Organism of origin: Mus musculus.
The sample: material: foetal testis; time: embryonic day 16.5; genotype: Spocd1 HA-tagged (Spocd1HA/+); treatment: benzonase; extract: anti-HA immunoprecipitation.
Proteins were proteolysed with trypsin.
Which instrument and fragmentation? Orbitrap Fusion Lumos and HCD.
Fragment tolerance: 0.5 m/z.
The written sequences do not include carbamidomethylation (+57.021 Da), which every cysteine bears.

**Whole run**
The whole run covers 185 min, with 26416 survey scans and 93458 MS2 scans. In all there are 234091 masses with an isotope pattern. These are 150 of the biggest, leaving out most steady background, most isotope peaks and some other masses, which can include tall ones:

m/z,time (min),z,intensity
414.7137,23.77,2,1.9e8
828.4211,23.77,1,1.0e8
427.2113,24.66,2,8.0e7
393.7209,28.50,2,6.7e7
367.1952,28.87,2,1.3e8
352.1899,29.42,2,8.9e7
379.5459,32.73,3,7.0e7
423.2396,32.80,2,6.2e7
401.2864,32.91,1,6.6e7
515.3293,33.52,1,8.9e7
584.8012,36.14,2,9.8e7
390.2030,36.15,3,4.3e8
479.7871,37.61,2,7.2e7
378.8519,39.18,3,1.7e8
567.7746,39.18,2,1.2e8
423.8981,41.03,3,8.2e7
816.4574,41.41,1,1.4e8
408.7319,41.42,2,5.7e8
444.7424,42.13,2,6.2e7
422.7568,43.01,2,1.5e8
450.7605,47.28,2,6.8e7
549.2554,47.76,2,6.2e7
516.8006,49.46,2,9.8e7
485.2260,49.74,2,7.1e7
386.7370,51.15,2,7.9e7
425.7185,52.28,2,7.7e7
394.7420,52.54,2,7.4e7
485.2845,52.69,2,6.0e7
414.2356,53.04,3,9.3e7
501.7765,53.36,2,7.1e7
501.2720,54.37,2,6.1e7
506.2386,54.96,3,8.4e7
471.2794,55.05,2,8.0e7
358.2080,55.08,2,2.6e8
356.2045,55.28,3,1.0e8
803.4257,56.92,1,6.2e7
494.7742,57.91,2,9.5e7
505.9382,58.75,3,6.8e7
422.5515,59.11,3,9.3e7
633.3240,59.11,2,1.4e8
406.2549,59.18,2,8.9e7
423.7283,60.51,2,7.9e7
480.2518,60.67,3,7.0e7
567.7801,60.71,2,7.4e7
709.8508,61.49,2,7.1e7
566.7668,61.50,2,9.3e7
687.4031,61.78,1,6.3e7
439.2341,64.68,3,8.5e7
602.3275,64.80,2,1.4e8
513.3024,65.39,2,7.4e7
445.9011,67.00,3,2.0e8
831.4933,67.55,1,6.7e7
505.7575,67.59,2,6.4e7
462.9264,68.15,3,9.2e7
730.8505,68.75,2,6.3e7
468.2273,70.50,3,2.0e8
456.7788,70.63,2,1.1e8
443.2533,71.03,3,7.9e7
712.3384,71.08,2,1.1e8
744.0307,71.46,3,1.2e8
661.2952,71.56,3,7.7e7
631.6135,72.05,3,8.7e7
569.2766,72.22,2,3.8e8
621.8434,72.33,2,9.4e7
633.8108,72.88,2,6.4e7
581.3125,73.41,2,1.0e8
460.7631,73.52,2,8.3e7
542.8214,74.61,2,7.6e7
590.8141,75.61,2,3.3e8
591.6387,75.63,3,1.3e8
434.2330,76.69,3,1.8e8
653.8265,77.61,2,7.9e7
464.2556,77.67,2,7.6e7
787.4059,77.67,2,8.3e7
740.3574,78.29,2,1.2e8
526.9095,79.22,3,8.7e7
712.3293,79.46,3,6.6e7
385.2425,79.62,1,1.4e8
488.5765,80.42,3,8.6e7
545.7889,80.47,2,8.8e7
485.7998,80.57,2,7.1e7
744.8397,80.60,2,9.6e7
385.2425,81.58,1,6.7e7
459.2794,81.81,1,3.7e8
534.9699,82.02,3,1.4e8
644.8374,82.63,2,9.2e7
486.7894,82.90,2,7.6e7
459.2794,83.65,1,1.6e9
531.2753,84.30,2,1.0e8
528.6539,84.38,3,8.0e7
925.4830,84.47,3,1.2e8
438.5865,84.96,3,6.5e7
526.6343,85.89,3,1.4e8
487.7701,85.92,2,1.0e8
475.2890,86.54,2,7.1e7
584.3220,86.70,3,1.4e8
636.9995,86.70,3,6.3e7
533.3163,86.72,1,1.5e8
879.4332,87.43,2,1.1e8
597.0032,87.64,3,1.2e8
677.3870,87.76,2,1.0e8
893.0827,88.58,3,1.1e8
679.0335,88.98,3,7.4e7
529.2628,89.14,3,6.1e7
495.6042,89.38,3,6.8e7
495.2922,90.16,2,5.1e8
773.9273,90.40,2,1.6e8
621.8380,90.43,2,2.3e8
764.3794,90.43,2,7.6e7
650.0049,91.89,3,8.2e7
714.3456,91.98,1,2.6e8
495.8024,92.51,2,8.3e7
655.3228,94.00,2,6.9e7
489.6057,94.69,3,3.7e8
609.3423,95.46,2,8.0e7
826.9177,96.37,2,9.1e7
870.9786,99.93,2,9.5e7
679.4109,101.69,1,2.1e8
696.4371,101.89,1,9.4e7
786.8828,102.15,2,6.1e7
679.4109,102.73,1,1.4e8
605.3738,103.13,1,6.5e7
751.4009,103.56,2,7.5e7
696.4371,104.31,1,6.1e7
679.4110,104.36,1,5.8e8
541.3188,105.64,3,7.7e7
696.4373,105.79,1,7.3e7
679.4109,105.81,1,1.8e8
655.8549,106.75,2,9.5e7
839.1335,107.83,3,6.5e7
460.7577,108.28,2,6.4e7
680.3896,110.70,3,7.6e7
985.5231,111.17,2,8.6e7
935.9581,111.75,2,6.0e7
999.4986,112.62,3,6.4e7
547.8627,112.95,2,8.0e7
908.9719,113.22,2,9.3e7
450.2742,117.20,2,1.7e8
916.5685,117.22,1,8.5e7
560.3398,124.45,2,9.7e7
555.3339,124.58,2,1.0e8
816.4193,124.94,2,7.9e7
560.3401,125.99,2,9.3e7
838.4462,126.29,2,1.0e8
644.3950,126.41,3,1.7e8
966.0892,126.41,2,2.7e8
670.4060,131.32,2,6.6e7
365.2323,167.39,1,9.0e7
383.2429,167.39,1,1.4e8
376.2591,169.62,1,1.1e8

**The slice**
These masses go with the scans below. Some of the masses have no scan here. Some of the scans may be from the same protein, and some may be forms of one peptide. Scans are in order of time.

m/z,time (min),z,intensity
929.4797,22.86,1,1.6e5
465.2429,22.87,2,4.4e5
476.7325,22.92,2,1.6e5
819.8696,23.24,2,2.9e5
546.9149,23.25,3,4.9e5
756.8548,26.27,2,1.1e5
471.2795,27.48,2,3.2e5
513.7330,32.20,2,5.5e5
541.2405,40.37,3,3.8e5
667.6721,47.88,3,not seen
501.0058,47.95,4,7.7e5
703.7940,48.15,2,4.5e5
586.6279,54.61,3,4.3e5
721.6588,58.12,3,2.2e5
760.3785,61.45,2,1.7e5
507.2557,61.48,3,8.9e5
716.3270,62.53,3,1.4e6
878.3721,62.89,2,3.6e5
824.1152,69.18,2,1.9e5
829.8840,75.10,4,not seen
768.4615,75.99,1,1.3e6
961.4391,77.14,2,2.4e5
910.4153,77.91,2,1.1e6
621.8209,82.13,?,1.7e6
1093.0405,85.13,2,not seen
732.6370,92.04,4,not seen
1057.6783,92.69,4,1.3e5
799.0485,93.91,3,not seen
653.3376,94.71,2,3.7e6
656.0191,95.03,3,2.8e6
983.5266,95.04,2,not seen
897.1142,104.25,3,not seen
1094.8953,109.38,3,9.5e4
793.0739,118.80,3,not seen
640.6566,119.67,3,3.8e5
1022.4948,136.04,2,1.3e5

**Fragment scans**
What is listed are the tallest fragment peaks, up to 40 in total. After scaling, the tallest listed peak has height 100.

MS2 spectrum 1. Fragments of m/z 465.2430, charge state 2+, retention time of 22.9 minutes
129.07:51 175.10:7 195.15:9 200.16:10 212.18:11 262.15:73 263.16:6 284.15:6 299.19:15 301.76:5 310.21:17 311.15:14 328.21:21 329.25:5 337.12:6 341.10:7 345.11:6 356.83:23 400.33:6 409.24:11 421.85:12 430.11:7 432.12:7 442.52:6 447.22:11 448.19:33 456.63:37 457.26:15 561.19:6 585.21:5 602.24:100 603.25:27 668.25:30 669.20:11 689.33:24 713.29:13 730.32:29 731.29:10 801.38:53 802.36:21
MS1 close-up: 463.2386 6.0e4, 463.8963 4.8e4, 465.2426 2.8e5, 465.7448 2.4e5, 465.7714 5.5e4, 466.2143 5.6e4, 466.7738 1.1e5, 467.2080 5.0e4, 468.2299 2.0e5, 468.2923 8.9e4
Best hit: KAQPQDSR
Assignment confidence: 0.99
From: Splicing factor 3B subunit 2 (Sf3b2, Q3UJB0)
Peak annotations:
- y1, 175.10
- y2, 262.15
- y5, 602.24
- y5++, 301.76
- y6, 730.32
- y7, 801.38
- b2, 200.16
- b3, 328.21
- b6, 668.25
- y5-NH3, 585.21
- y6-NH3, 713.29
- y6-H2O++, 356.83
- b3-H2O, 310.21
- prec-H2O++, 456.63
- y5 isotope, 603.25
- b6 isotope, 669.20
- y6 isotope, 731.29
- y7 isotope, 802.36

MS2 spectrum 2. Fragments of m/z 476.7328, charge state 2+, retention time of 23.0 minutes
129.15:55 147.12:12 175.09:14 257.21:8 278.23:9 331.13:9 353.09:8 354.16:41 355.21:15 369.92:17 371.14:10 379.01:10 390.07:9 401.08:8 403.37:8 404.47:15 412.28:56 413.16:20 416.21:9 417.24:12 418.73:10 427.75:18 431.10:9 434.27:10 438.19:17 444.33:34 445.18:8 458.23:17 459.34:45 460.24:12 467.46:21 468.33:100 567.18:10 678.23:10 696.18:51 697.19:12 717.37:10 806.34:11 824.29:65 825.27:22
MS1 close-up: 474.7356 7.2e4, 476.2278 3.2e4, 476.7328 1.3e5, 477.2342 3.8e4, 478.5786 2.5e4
Best hit: KKEECMK
Assignment confidence: 0.99
From: Structural maintenance of chromosomes protein 3 (Smc3, Q9CW03)
Peak annotations:
- y1, 147.12
- y2, 278.23
- y3, 438.19
- y4, 567.18
- y5, 696.18
- y6, 824.29
- b2, 257.21
- b6, 806.34
- y1-H2O, 129.15
- y5-H2O, 678.23
- y5 isotope, 697.19
- y6 isotope, 825.27

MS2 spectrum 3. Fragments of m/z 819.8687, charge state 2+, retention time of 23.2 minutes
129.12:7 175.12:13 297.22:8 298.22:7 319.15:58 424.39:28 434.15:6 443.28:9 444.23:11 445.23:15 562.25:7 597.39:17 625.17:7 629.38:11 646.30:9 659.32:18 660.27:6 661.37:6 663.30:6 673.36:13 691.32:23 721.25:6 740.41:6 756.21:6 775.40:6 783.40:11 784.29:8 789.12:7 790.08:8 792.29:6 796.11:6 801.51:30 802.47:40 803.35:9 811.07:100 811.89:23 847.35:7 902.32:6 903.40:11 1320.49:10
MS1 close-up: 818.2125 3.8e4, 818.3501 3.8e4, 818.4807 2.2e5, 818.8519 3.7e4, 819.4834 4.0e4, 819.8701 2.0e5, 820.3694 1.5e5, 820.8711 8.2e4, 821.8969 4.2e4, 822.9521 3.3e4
Best hit: AASSESSGDREKDSGR
Assignment confidence: 0.99
From: Splicing factor 3B subunit 2 (Sf3b2, Q3UJB0)
Peak annotations:
- y1, 175.12
- y3, 319.15
- y4, 434.15
- y5, 562.25
- y6, 691.32
- y7, 847.35
- y11++, 597.39
- b9, 792.29
- b13, 1320.49
- y6-H2O, 673.36
- y15-H2O++, 775.40
- b8-H2O, 659.32
- prec-H2O++, 811.07

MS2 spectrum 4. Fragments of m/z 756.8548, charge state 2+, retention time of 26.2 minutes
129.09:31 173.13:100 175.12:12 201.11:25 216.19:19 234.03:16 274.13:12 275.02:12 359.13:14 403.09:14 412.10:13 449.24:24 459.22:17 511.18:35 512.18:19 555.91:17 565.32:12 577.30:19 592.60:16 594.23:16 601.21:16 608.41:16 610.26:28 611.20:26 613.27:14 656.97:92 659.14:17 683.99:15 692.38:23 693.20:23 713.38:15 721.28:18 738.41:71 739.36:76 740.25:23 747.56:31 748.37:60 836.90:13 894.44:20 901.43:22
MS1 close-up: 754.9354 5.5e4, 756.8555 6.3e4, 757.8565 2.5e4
Best hit: unidentified

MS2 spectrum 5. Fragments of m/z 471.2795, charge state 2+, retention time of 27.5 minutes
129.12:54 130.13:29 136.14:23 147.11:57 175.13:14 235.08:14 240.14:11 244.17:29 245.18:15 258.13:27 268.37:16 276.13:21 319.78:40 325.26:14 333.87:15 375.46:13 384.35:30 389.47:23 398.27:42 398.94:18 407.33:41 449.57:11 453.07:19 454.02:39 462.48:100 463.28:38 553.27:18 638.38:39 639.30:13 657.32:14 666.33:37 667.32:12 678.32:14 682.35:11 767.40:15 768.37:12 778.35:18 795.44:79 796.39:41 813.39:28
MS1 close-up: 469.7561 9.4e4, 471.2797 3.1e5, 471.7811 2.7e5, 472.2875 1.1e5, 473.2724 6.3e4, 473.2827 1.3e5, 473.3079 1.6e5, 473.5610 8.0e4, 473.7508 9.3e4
Best hit: KRGPNIEK
Assignment confidence: 0.99
From: SPATS2-like protein (Spats2l, Q91WJ7)
Peak annotations:
- y1, 147.11
- y2, 276.13
- y6, 657.32
- y7, 813.39
- y7++, 407.33
- b5, 553.27
- b6, 666.33
- b6++, 333.87
- b7, 795.44
- y1-H2O, 129.12
- y2-H2O, 258.13
- b3-NH3, 325.26
- b7-NH3, 778.35
- a7, 767.40
- b7++ or y7-H2O++, 398.27
- prec-H2O++, 462.48
- b6 isotope, 667.32
- b7 isotope, 796.39

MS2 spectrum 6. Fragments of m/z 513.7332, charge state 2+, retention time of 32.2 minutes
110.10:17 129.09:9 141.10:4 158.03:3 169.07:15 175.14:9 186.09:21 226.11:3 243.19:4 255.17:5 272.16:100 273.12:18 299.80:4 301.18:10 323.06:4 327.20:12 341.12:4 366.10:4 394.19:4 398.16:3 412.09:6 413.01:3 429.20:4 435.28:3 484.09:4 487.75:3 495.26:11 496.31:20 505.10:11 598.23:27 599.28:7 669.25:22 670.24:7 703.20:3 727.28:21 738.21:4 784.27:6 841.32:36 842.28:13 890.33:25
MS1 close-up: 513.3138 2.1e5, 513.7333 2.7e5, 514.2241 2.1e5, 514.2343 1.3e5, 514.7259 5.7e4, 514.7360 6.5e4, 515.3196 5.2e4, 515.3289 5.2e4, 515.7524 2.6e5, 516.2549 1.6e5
Best hit: GQGDAPNDPR
Assignment confidence: 0.99
From: a variant or close relative of Cleavage stimulation factor subunit 2 (Cstf2, Q8BIQ5)
Peak annotations:
- y1, 175.14
- y2, 272.16
- y5, 598.23
- y5++, 299.80
- y6, 669.25
- y7, 784.27
- y8, 841.32
- b2, 186.09
- b3, 243.19
- b5, 429.20
- y2-NH3, 255.17
- y4-NH3, 484.09
- b2-NH3, 169.07
- b3-NH3, 226.11
- b4-NH3, 341.12
- b5-NH3, 412.09
- b8-NH3, 738.21
- a8, 727.28
- y5 isotope, 599.28
- y6 isotope, 670.24
- y8 isotope, 842.28

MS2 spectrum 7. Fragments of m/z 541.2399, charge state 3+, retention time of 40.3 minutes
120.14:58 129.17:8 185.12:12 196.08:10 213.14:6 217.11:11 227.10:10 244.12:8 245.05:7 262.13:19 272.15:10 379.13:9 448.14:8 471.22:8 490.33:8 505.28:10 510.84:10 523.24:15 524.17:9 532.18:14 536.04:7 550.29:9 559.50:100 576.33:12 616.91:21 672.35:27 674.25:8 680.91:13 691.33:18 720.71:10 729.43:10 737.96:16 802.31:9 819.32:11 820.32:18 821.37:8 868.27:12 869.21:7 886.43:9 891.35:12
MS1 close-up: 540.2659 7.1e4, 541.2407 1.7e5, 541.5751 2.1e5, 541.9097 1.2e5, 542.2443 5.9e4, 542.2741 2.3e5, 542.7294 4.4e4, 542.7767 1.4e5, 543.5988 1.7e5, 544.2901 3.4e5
Best hit: FNQDPEAEDEGRSK
Assignment confidence: 0.99
From: Arginyl-tRNA--protein transferase 1 (Ate1, Q9Z2A5)
Peak annotations:
- y5, 576.33
- y6, 691.33
- y7, 820.32
- y8, 891.35
- y9++, 510.84
- y10++, 559.50
- y12++, 680.91
- y13++, 737.96
- b2, 262.13
- b4, 505.28
- b7, 802.31
- y1-H2O, 129.17
- y2-NH3, 217.11
- y6-NH3, 674.25
- y10-H2O++, 550.29
- b2-H2O, 244.12
- y11++ or b11++, 616.91
- immonium F, 120.14
- y7 isotope, 821.37

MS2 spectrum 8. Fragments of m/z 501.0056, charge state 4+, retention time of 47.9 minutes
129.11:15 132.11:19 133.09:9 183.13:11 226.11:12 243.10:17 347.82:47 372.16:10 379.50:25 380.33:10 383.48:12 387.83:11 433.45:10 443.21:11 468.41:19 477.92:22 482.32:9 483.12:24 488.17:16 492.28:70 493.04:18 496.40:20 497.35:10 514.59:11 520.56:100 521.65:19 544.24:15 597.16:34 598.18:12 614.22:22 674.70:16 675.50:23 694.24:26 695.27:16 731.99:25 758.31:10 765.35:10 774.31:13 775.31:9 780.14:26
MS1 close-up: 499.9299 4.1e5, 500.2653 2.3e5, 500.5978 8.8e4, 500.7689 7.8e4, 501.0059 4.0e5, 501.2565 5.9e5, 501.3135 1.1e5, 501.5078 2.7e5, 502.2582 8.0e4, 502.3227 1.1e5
Best hit: NQEAPLGTKAPEAPPHSEK
Assignment confidence: 0.99
From: SPATS2-like protein (Spats2l, Q91WJ7)
Peak annotations:
- y5, 597.16
- y6, 694.24
- y6++, 347.82
- y7, 765.35
- y13++, 674.70
- y15++, 780.14
- y15+++, 520.56
- b2, 243.10
- b3, 372.16
- b4, 443.21
- y1-H2O, 129.11
- y4-NH3, 483.12
- y5 isotope, 598.18

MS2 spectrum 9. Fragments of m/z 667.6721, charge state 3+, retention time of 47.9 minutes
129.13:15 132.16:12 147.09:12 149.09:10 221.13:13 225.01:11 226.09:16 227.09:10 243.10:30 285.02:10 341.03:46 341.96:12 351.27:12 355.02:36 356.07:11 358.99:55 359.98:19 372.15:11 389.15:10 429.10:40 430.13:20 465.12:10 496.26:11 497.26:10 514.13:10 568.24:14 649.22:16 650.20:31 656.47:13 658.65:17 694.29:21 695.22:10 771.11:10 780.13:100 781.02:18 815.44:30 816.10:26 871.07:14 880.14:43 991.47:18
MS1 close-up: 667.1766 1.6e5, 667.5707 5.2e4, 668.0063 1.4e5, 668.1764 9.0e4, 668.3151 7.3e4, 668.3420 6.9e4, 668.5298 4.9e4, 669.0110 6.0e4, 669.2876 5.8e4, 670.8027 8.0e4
The same neutral mass as scan 8, in a different charge state and at about the same time. Recurring here: that scan's b2, b3, y6 and y15++.
Best hit: NQEAPLGTKAPEAPPHSEK
Assignment confidence: 0.90
From: SPATS2-like protein (Spats2l, Q91WJ7)
Peak annotations:
- y1, 147.09
- y6, 694.29
- y9, 991.47
- y9++, 496.26
- y15++, 780.13
- y16++, 815.44
- y17++, 880.14
- b2, 243.10
- b3, 372.15
- y1-H2O, 129.13
- y15-H2O++, 771.11
- y17-H2O++, 871.07
- b2-H2O, 225.01
- b2-NH3, 226.09
- y10+++ or b3-NH3, 355.02
- y6 isotope, 695.22

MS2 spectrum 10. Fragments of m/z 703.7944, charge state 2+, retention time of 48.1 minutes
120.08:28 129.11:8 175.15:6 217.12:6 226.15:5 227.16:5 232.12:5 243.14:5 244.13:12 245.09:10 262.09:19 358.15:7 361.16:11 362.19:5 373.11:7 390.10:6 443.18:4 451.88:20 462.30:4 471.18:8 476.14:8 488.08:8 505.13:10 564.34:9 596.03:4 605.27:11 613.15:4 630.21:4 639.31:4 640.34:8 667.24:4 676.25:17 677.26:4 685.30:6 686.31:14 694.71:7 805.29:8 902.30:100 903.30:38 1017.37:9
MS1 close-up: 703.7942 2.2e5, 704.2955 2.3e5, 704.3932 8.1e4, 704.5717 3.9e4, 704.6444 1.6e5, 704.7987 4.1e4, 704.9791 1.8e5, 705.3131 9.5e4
Against scan 7, the neutral mass is about 215.12 Da lighter. Recurring here: that scan's b2 and b4. Shifted by that mass, divided by the ion's charge: scan 7's y5 to 361.16 (y3 here), y6 to 476.14 (y4 here), y7 to 605.27 (y5 here), y8 to 676.25 (y6 here), y10++ to 451.88 (y8++ here).
Best hit: FNQDPEAEDEGR
Assignment confidence: 0.99
From: Arginyl-tRNA--protein transferase 1 (Ate1, Q9Z2A5)
Peak annotations:
- y1, 175.15
- y2, 232.12
- y3, 361.16
- y4, 476.14
- y5, 605.27
- y6, 676.25
- y7, 805.29
- y8, 902.30
- y8++, 451.88
- y9, 1017.37
- y11++, 630.21
- b2, 262.09
- b3, 390.10
- b4, 505.13
- y10-H2O++, 564.34
- b2-H2O, 244.13
- b3-NH3, 373.11
- b4-NH3, 488.08
- prec-H2O++, 694.71
- y6 isotope, 677.26
- y8 isotope, 903.30

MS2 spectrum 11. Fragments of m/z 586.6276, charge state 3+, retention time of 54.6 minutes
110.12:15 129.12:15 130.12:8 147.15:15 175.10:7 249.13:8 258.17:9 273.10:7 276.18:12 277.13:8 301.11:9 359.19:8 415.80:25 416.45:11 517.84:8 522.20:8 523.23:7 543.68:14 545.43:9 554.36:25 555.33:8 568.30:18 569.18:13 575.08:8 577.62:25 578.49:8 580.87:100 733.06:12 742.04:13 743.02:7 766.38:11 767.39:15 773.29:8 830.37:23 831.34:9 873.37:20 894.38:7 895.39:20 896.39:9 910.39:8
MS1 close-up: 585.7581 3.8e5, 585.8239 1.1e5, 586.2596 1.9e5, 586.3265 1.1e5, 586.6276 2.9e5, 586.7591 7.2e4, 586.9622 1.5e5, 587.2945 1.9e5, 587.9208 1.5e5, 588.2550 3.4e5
Best hit: EGSKEFIHPQSIEEK
Assignment confidence: 0.99
From: Arginyl-tRNA--protein transferase 1 (Ate1, Q9Z2A5)
Peak annotations:
- y1, 147.15
- y2, 276.18
- y7, 830.37
- y7++, 415.80
- y14+++, 543.68
- b10++, 577.62
- b13++, 742.04
- y1-H2O, 129.12
- y2-H2O, 258.17
- b7-H2O, 773.29
- b8-H2O, 910.39
- b10-H2O++, 568.30
- b13-H2O++ or y6, 733.06
- prec-H2O+++, 580.87
- immonium H, 110.12
- y7 isotope, 831.34

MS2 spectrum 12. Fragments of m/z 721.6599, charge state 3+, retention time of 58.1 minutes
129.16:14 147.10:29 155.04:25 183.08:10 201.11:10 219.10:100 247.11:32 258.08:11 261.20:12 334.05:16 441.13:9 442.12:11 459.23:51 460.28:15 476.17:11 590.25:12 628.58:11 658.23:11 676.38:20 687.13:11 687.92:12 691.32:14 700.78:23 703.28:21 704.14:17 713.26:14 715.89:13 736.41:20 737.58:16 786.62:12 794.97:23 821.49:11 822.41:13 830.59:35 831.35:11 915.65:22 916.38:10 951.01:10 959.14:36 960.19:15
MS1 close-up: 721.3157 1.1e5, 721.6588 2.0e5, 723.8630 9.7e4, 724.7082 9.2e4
Best hit: M(ox)VSGLANTADACHQTMPTNK
Assignment confidence: 0.99
From: SPATS2-like protein (Spats2l, Q91WJ7)
Peak annotations:
- y1, 147.10
- y2, 261.20
- y4, 459.23
- y5, 590.25
- y6, 691.32
- y14++, 794.97
- y15++, 830.59
- y17++, 915.65
- y18++, 959.14
- b2, 247.11
- b3, 334.05
- y1-H2O, 129.16
- y15-H2O++, 821.49
- a2, 219.10
- prec-H2O+++, 715.89
- y4 isotope, 460.28

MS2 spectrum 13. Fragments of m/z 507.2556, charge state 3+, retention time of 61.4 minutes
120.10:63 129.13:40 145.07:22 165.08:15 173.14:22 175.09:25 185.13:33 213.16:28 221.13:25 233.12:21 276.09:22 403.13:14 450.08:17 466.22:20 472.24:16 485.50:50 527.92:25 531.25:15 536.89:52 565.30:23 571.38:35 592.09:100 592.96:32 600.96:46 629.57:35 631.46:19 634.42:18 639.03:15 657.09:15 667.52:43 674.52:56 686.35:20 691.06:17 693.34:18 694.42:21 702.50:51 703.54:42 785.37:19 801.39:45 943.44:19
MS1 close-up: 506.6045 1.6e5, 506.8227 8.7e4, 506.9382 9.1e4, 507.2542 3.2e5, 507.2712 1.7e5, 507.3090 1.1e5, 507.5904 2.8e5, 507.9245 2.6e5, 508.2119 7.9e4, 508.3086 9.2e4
Best hit: ATFQESYQVYKR
Assignment confidence: 0.99
From: Arginyl-tRNA--protein transferase 1 (Ate1, Q9Z2A5)
Peak annotations:
- y1, 175.09
- y3, 466.22
- y4, 565.30
- y5, 693.34
- y7, 943.44
- y7++, 472.24
- y8++, 536.89
- y9++, 600.96
- y10++, 674.52
- y10+++, 450.08
- b2, 173.14
- a2, 145.07
- b9++ or y8-H2O++, 527.92
- immonium F, 120.10

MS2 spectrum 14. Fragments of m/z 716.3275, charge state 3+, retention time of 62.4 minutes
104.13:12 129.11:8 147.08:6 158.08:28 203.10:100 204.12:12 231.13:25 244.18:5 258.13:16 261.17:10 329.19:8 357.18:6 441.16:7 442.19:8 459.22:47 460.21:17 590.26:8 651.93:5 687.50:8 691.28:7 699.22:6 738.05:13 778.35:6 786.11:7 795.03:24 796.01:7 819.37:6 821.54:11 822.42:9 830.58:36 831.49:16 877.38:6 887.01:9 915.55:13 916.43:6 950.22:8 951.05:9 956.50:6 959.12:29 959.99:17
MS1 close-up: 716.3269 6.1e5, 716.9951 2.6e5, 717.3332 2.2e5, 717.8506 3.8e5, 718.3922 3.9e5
Against scan 12, this peptide measures about 16.00 Da lighter. Recurring here: that scan's y2, y4, y5, y6, y14++, y15++, y17++ and y18++. Moved by the same mass: scan 12's b2 to 231.13.
Best hit: MVSGLANTADACHQTMPTNK
Assignment confidence: 0.99
From: SPATS2-like protein (Spats2l, Q91WJ7)
Peak annotations:
- y1, 147.08
- y2, 261.17
- y4, 459.22
- y5, 590.26
- y6, 691.28
- y7, 819.37
- y8, 956.50
- y11++, 651.93
- y12++, 687.50
- y13++, 738.05
- y14++, 795.03
- y15++, 830.58
- y16++, 887.01
- y17++, 915.55
- y18++, 959.12
- b2, 231.13
- y1-H2O, 129.11
- y2-NH3, 244.18
- y4-H2O, 441.16
- y4-NH3, 442.19
- y15-H2O++, 821.54
- b4-H2O, 357.18
- a2, 203.10
- y4 isotope, 460.21

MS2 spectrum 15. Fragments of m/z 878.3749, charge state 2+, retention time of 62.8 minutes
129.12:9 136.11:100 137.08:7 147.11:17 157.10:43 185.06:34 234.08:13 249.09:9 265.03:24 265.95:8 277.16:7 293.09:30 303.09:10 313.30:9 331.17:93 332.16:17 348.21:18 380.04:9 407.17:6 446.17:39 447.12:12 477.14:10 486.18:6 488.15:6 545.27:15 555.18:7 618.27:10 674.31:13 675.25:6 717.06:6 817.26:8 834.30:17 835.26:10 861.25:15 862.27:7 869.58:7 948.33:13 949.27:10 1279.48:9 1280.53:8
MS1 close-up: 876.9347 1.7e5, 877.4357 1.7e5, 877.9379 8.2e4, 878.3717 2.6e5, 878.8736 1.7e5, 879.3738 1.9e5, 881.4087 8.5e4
Best hit: ALYESDENCEVDPSK
Assignment confidence: 0.99
From: Disabled homolog 2-interacting protein (Dab2ip, Q3UHC7)
Peak annotations:
- y1, 147.11
- y2, 234.08
- y3, 331.17
- y4, 446.17
- y5, 545.27
- y6, 674.31
- y7, 834.30
- y8, 948.33
- y11, 1279.48
- b2, 185.06
- b3, 348.21
- b4, 477.14
- y1-H2O, 129.12
- y7-NH3, 817.26
- a2, 157.10
- prec-H2O++, 869.58
- immonium Y, 136.11
- y4 isotope, 447.12
- y6 isotope, 675.25
- y7 isotope, 835.26
- y8 isotope, 949.27
- y11 isotope, 1280.53

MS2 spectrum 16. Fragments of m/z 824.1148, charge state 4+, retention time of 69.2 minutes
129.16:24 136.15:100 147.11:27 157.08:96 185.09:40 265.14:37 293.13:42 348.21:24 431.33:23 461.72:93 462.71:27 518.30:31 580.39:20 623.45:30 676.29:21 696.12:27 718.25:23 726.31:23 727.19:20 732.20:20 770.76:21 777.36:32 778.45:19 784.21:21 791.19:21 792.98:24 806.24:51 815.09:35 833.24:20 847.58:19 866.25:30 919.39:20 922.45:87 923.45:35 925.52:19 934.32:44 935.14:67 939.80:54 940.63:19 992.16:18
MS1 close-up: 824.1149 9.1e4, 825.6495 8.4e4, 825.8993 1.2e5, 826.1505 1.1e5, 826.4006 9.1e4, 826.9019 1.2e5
Best hit: ALYESDENCEVDPSKCSSADLPEHQGNLK as its M+1 isotope
Assignment confidence: 0.90
From: Disabled homolog 2-interacting protein (Dab2ip, Q3UHC7)
Peak annotations:
- y1, 147.11
- y4, 431.33
- y8, 922.45
- y9++, 518.30
- y17++, 934.32
- y17+++, 623.45
- y18++, 992.16
- y21+++, 791.19
- y25+++, 939.80
- b2, 185.09
- b3, 348.21
- y1-H2O, 129.16
- y17-H2O++, 925.52
- a2, 157.08
- y8++ or b8++, 461.72
- immonium Y, 136.15
- y8 isotope, 923.45

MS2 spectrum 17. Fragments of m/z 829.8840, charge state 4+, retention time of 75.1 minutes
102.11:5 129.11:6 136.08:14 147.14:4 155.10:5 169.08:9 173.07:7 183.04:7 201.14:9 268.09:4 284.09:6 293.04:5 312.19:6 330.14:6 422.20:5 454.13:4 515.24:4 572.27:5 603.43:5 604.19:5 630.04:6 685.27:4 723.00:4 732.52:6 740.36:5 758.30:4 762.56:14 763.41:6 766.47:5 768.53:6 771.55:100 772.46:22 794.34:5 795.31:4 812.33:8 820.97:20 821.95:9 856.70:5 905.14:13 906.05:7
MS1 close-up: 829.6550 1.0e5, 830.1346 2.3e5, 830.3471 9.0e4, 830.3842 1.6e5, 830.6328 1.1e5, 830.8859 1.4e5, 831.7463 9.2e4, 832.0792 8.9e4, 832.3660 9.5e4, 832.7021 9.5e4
Best hit: EAEYEESVAKEDQPAVPGETQGDNYFTGKK
Assignment confidence: 0.90
From: WD repeat-containing protein 3 (Wdr3, Q8BHB4)
Peak annotations:
- y1, 147.14
- y9++, 515.24
- y14++, 771.55
- y15++, 820.97
- y16++, 856.70
- y17++, 905.14
- b2, 201.14
- b3, 330.14
- y14-H2O++, 762.56
- b2-H2O, 183.04
- b5-H2O, 604.19
- a1, 102.11
- a2, 173.07
- immonium Y, 136.08

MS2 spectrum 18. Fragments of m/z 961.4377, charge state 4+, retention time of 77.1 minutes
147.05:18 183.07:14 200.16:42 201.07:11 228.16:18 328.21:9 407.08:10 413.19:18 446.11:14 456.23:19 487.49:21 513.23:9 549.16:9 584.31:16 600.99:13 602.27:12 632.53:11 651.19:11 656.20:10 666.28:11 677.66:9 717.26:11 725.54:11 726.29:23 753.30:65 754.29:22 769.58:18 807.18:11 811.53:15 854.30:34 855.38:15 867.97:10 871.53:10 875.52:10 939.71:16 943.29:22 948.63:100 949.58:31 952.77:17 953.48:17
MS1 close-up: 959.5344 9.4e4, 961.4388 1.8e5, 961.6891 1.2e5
Best hit: QVPVMQGAGM(ox)QGASMQGGSQPGGFSPGQSQVTPQDHEK as its M+1 isotope
Assignment confidence: 0.40
Competing matches: QVPVMQGAGMQGASM(ox)QGGSQPGGFSPGQSQVTPQDHEK as its M+1 isotope (0.35); QVPVM(ox)QGAGMQGASMQGGSQPGGFSPGQSQVTPQDHEK as its M+1 isotope (0.10)
The fragments leave the site open.
From: Cleavage stimulation factor subunit 2 (Cstf2, Q8BIQ5)
Peak annotations under the best match:
- y1, 147.05
- y3, 413.19
- y5, 656.20
- y6, 753.30
- y7, 854.30
- y8, 953.48
- y14++, 769.58
- y16++, 871.53
- y18++, 948.63
- y28+++, 943.29
- b2, 228.16
- b8, 811.53
- b6-NH3, 666.28
- a2, 200.16
- y6 isotope, 754.29
- y7 isotope, 855.38

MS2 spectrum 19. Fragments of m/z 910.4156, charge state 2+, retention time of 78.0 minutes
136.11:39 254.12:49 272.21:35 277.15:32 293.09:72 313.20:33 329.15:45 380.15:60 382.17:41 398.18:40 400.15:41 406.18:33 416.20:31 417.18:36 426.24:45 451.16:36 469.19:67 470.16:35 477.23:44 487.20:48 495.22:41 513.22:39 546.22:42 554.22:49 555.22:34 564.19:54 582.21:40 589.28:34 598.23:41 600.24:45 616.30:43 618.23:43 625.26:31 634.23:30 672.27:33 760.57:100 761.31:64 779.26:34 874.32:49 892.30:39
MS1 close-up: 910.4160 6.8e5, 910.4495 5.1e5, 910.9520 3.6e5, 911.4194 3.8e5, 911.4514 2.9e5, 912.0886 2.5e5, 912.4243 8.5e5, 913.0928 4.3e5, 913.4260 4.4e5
Best hit: unassigned

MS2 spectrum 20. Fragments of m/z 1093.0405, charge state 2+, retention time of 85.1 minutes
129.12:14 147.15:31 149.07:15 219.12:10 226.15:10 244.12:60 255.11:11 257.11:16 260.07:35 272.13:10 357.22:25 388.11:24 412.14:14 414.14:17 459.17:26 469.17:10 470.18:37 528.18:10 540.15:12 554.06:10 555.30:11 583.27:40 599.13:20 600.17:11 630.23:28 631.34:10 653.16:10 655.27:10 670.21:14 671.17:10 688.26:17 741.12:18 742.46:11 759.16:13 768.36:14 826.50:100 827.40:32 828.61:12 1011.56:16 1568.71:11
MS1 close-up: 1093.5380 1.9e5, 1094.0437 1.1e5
Best hit: MQQASAAASEAQGQPVCLLPK
Assignment confidence: 0.99
From: Arginyl-tRNA--protein transferase 1 (Ate1, Q9Z2A5)
Peak annotations:
- y1, 147.15
- y2, 244.12
- y3, 357.22
- y4, 470.18
- y5, 630.23
- y7, 826.50
- y9, 1011.56
- y15, 1568.71
- b2, 260.07
- b3, 388.11
- b4, 459.17
- b7, 688.26
- b8, 759.16
- y1-H2O, 129.12
- y2-H2O, 226.15
- b5-H2O, 528.18
- b6-H2O, 599.13
- b7-H2O or y12++, 670.21
- y5 isotope, 631.34
- y7 isotope, 827.40

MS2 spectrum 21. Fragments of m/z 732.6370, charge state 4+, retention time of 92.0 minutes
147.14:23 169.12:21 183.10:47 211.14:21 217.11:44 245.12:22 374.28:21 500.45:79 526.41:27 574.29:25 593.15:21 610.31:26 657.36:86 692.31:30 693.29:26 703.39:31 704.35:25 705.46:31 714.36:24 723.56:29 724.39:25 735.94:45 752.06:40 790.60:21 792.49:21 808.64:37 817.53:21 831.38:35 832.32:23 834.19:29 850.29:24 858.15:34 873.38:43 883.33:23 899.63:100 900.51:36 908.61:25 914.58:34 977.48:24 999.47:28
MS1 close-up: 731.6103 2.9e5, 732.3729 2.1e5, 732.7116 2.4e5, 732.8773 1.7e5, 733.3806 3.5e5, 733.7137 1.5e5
Best hit: MSGIVTSTRPGYHDIVTIPAGATNIEVK
Assignment confidence: 0.90
From: A disintegrin and metalloproteinase with thrombospondin motifs 1 (Adamts1, P97857)
Peak annotations:
- y1, 147.14
- y6, 703.39
- y8, 831.38
- y10, 999.47
- y10++, 500.45
- b14++, 752.06
- b15++, 808.64
- b16++, 858.15
- b17++, 908.61
- b17-H2O++, 899.63
- y8 isotope, 832.32

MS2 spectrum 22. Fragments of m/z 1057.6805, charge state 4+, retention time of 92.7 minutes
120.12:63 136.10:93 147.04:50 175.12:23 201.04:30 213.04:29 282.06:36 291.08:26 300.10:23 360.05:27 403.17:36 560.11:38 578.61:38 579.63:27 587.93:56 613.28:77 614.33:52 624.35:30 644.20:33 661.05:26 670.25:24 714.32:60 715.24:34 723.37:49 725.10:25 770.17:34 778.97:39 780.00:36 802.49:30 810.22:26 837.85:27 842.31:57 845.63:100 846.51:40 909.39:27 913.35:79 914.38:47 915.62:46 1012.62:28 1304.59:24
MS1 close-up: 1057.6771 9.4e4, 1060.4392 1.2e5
Best hit: QYQHEEDEDFYPDSMEYSDEPCGAYEVAQTPHGFR as its M+1 isotope
Assignment confidence: 0.90
From: Activating signal cointegrator 1 complex subunit 1 (Ascc1, Q9D8Z1)
Peak annotations:
- y1, 175.12
- y5, 613.28
- y6, 714.32
- y7, 842.31
- y8, 913.35
- y11, 1304.59
- y15++, 845.63
- b9++, 587.93
- b10++, 661.05
- y9 or y26-H2O+++, 1012.62
- immonium F, 120.12
- immonium Y, 136.10
- y6 isotope, 715.24
- y8 isotope, 914.38

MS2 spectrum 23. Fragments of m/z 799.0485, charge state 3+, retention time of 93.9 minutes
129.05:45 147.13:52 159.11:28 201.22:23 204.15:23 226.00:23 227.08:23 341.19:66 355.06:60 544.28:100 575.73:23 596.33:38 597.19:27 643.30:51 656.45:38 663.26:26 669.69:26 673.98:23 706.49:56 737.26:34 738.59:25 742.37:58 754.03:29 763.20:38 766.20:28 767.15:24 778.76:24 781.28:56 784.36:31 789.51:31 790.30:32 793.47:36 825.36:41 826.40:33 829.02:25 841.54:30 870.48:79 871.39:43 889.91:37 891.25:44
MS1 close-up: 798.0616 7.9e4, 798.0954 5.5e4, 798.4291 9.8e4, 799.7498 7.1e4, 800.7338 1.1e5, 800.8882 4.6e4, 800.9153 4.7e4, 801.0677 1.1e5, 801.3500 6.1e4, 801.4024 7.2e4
Best hit: GPM(ox)PSGIQGPNPMNMGAVVPQGSR
Assignment confidence: 0.65
Competing matches: GPMPSGIQGPNPMNM(ox)GAVVPQGSR (0.15); GPMPSGIQGPNPM(ox)NMGAVVPQGSR (0.10)
The fragments leave the site open.
From: Cleavage stimulation factor subunit 2 (Cstf2, Q8BIQ5)
Peak annotations under the best match:
- y5, 544.28
- y6, 643.30
- y7, 742.37
- y9, 870.48
- b7, 656.45
- b8, 784.36
- b12++, 575.73
- b15++, 763.20
- y13-H2O++, 663.26
- y9 isotope, 871.39

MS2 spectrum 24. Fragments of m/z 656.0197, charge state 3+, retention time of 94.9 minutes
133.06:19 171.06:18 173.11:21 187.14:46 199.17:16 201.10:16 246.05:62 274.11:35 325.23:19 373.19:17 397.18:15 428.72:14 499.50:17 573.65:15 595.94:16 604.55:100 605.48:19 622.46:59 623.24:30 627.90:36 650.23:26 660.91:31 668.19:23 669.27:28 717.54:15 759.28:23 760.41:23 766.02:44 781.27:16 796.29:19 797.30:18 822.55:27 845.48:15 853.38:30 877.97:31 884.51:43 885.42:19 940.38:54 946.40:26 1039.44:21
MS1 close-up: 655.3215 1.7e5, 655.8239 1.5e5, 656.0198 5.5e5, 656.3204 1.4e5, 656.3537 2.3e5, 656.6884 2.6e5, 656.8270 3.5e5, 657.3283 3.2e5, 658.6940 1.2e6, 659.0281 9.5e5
Best hit: TPCSSLLPLLNTHAVASGK
Assignment confidence: 0.90
From: SPATS2-like protein (Spats2l, Q91WJ7)
Peak annotations:
- y7, 669.27
- y10++, 499.50
- y12++, 604.55
- y13++, 660.91
- y14++, 717.54
- y18+++, 622.46
- b2, 199.17
- b7, 759.28
- b8++, 428.72
- y3-NH3, 274.11
- a2, 171.06
- y17++ or y9, 884.51
- prec-H2O+++, 650.23

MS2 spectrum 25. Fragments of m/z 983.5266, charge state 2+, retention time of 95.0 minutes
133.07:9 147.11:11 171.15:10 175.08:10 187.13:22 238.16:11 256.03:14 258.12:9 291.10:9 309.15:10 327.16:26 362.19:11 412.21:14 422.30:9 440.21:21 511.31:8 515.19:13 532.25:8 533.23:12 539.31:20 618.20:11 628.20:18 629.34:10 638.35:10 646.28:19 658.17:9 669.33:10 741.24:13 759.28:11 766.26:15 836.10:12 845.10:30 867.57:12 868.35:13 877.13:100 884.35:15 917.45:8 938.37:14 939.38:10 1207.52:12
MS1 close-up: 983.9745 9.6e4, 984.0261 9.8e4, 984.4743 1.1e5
Best hit: TPCSSLLPLLNTHAVASGK
Assignment confidence: 0.99
From: SPATS2-like protein (Spats2l, Q91WJ7)
Peak annotations:
- y1, 147.11
- y3, 291.10
- y4, 362.19
- y6, 532.25
- y7, 669.33
- y9, 884.35
- y12, 1207.52
- b5, 533.23
- b6, 646.28
- b7, 759.28
- y2-NH3, 187.13
- b5-H2O, 515.19
- b6-H2O, 628.20
- a2, 171.15
- a6, 618.20

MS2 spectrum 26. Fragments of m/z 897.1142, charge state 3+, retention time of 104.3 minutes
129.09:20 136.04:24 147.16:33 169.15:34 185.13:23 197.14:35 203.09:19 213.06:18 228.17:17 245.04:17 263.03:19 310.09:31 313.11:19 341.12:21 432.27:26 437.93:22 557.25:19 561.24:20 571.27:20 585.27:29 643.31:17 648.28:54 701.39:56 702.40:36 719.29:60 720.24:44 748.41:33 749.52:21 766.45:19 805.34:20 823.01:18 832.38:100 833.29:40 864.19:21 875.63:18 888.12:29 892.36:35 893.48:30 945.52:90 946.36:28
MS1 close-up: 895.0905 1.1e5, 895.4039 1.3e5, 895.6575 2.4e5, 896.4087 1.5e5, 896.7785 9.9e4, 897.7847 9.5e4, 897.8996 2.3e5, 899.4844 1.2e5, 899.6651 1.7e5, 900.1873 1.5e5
Best hit: ARIPFYGSYTEM(ox)DPVIIASEGVEK as its M+1 isotope
Assignment confidence: 0.98
From: Signal recognition particle subunit SRP54 (Srp54, P14576)
Peak annotations:
- y1, 147.16
- y4, 432.27
- y5, 561.24
- y6, 648.28
- y7, 719.29
- y8, 832.38
- y9, 945.52
- y11++, 571.27
- b2, 228.17
- b3, 341.12
- b5, 585.27
- b6, 748.41
- b7, 805.34
- b8, 892.36
- b11++, 643.31
- b14++, 823.01
- y1-H2O, 129.09
- a3, 313.11
- a5, 557.25
- immonium Y, 136.04
- b6 isotope, 749.52
- y8 isotope, 833.29
- y9 isotope, 946.36

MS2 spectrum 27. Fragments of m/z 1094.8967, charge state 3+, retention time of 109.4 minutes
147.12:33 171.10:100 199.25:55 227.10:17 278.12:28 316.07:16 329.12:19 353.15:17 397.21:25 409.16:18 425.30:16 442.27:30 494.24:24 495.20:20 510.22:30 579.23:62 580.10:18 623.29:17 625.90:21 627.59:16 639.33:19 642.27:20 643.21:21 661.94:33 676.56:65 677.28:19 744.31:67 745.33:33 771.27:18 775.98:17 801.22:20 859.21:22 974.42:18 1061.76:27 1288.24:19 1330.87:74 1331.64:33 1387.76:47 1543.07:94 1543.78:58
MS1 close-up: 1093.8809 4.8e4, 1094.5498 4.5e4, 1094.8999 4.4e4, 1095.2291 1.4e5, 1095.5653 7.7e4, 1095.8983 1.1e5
Best hit: TPPTLLSTLQYPRPSSGTLASASPDWAGPGTR
Assignment confidence: 0.60
From: Disabled homolog 2-interacting protein (Dab2ip, Q3UHC7), if the peptide is right
Peak annotations:
- y7, 744.31
- y16, 1543.78
- y26++, 1330.87
- y30++, 1543.07
- b4, 397.21
- b5, 510.22
- b6, 623.29
- y3-NH3, 316.07
- b3-H2O, 278.12
- a2, 171.10
- b4++ or b2, 199.25
- y18++ or y8, 859.21
- y7 isotope, 745.33

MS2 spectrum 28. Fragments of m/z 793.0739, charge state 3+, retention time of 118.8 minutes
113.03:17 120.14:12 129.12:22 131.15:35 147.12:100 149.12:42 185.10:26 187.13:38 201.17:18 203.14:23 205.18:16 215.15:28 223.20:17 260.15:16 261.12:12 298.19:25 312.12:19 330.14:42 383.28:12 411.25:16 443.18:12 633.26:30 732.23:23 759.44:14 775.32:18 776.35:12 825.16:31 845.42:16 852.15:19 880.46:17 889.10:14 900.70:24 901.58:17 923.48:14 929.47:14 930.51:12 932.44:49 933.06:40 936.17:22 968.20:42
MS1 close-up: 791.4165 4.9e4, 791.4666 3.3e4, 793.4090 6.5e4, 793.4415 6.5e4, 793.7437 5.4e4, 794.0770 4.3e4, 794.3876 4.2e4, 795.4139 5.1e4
Best hit: LTDLASQMAEM(ox)QLAELRAEIK
Assignment confidence: 0.85
Competing matches: LTDLASQM(ox)AEMQLAELRAEIK (0.10)
The fragments leave the site open.
From: SPATS2-like protein (Spats2l, Q91WJ7)
Peak annotations under the best match:
- y1, 147.12
- y2, 260.15
- y8, 929.47
- y13++, 759.44
- y15++, 889.10
- y16++, 932.44
- y17++, 968.20
- b2, 215.15
- b3, 330.14
- b4, 443.18
- y1-H2O, 129.12
- y16-H2O++, 923.48
- b3-H2O, 312.12
- a2, 187.13
- y14++ or b15++, 825.16

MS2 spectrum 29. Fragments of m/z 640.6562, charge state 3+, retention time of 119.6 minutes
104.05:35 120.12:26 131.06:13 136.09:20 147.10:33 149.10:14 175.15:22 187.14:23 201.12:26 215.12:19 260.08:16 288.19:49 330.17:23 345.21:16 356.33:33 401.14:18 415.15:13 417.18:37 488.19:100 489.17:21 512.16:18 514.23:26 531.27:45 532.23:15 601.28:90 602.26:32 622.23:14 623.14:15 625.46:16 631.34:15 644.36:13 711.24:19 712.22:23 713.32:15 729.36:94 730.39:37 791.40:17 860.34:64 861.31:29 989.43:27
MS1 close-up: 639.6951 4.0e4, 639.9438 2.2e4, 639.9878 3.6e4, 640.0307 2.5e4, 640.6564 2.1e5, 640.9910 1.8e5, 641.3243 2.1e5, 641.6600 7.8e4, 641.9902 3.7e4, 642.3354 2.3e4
Best hit: LTDLASQMAEMQLAELR
Assignment confidence: 0.99
From: SPATS2-like protein (Spats2l, Q91WJ7)
Peak annotations:
- y1, 175.15
- y2, 288.19
- y3, 417.18
- y4, 488.19
- y8, 989.43
- b2, 215.12
- b3, 330.17
- b5, 514.23
- a2, 187.14
- a4, 415.15
- y5 or b6, 601.28
- b7-NH3 or y6-NH3, 712.22
- y6 or b7, 729.36
- y7 or b8, 860.34
- immonium M, 104.05
- y4 isotope, 489.17

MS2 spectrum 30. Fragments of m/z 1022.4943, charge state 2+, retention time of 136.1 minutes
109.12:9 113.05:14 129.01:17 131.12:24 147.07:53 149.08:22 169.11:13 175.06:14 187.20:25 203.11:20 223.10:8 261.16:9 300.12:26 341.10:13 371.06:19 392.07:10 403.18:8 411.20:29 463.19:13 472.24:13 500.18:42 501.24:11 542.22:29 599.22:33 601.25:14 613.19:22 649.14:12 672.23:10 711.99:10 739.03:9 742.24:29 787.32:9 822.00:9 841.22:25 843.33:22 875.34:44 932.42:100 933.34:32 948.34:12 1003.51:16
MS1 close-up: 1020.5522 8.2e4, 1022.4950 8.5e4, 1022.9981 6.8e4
Best hit: (ac)-VTPAMAEVLSAGPESVAGCR
Assignment confidence: 0.99
From: Exosome complex component RRP40 (Exosc3, A0A1S6GWI6)
Peak annotations:
- y1, 175.06
- y3, 392.07
- y4, 463.19
- y6, 649.14
- y8, 875.34
- y9, 932.42
- y10, 1003.51
- b4, 411.20
- b5, 542.22
- b6, 613.19
- b7, 742.24
- b8, 841.22
- y9 isotope, 933.34

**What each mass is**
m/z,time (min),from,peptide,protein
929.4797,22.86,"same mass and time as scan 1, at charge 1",KAQPQDSR,Sf3b2
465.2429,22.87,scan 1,KAQPQDSR,Sf3b2
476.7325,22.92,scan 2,KKEECMK,Smc3
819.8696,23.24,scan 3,AASSESSGDREKDSGR,Sf3b2
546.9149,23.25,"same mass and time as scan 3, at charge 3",AASSESSGDREKDSGR,Sf3b2
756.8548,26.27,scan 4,not assigned,-
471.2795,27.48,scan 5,KRGPNIEK,Spats2l
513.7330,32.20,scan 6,GQGDAPNDPR,a variant or close relative of Cstf2
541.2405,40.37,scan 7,FNQDPEAEDEGRSK,Ate1
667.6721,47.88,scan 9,NQEAPLGTKAPEAPPHSEK,Spats2l
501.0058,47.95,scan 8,NQEAPLGTKAPEAPPHSEK,Spats2l
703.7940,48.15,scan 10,FNQDPEAEDEGR,Ate1
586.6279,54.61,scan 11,EGSKEFIHPQSIEEK,Ate1
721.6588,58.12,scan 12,M(ox)VSGLANTADACHQTMPTNK,Spats2l
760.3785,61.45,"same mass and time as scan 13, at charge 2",ATFQESYQVYKR,Ate1
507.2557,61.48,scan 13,ATFQESYQVYKR,Ate1
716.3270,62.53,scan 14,MVSGLANTADACHQTMPTNK,Spats2l
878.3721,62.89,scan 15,ALYESDENCEVDPSK,Dab2ip
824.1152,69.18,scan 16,ALYESDENCEVDPSKCSSADLPEHQGNLK as its M+1 isotope,Dab2ip
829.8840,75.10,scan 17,EAEYEESVAKEDQPAVPGETQGDNYFTGKK,Wdr3
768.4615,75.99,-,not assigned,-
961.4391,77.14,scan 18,QVPVMQGAGM(ox)QGASMQGGSQPGGFSPGQSQVTPQDHEK as its M+1 isotope (site uncertain),Cstf2
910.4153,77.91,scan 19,not assigned,-
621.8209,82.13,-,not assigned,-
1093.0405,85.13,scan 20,MQQASAAASEAQGQPVCLLPK,Ate1
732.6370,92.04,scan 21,MSGIVTSTRPGYHDIVTIPAGATNIEVK,Adamts1
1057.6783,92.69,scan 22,QYQHEEDEDFYPDSMEYSDEPCGAYEVAQTPHGFR as its M+1 isotope,Ascc1
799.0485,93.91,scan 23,GPM(ox)PSGIQGPNPMNMGAVVPQGSR (site uncertain),Cstf2
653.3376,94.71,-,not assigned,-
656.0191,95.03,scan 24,TPCSSLLPLLNTHAVASGK,Spats2l
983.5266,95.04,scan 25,TPCSSLLPLLNTHAVASGK,Spats2l
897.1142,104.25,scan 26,ARIPFYGSYTEM(ox)DPVIIASEGVEK as its M+1 isotope,Srp54
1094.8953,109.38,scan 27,TPPTLLSTLQYPRPSSGTLASASPDWAGPGTR (uncertain),"Dab2ip, if the peptide is right"
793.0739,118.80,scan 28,LTDLASQMAEM(ox)QLAELRAEIK (site uncertain),Spats2l
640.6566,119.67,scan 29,LTDLASQMAEMQLAELR,Spats2l
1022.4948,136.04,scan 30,(ac)-VTPAMAEVLSAGPESVAGCR,Exosc3

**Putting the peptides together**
- Scans 1 and 3: 2 peptides of Splicing factor 3B subunit 2 (Sf3b2, Q3UJB0). These scans cover residues 324-339 and 860-867 of its 878 residues.
- Scans 5, 8, 9, 12, 14, 24, 25, 28 and 29: 6 peptides of SPATS2-like protein (Spats2l, Q91WJ7). These scans cover residues 216-223, 299-319, 365-383, 407-426 and 489-507 of its 558 residues.
- Scans 6, 18 and 23: 3 peptides of Cleavage stimulation factor subunit 2 (Cstf2, Q8BIQ5) or of its close relatives.
- Scans 7, 10, 11, 13 and 20: 5 peptides of Arginyl-tRNA--protein transferase 1 (Ate1, Q9Z2A5). These scans cover residues 164-178, 223-243, 284-295 and 451-464 of its 516 residues.
- Scans 15 and 16: 2 peptides of Disabled homolog 2-interacting protein (Dab2ip, Q3UHC7). These scans cover residues 444-472 of its 1189 residues. Scan 27 may belong here too.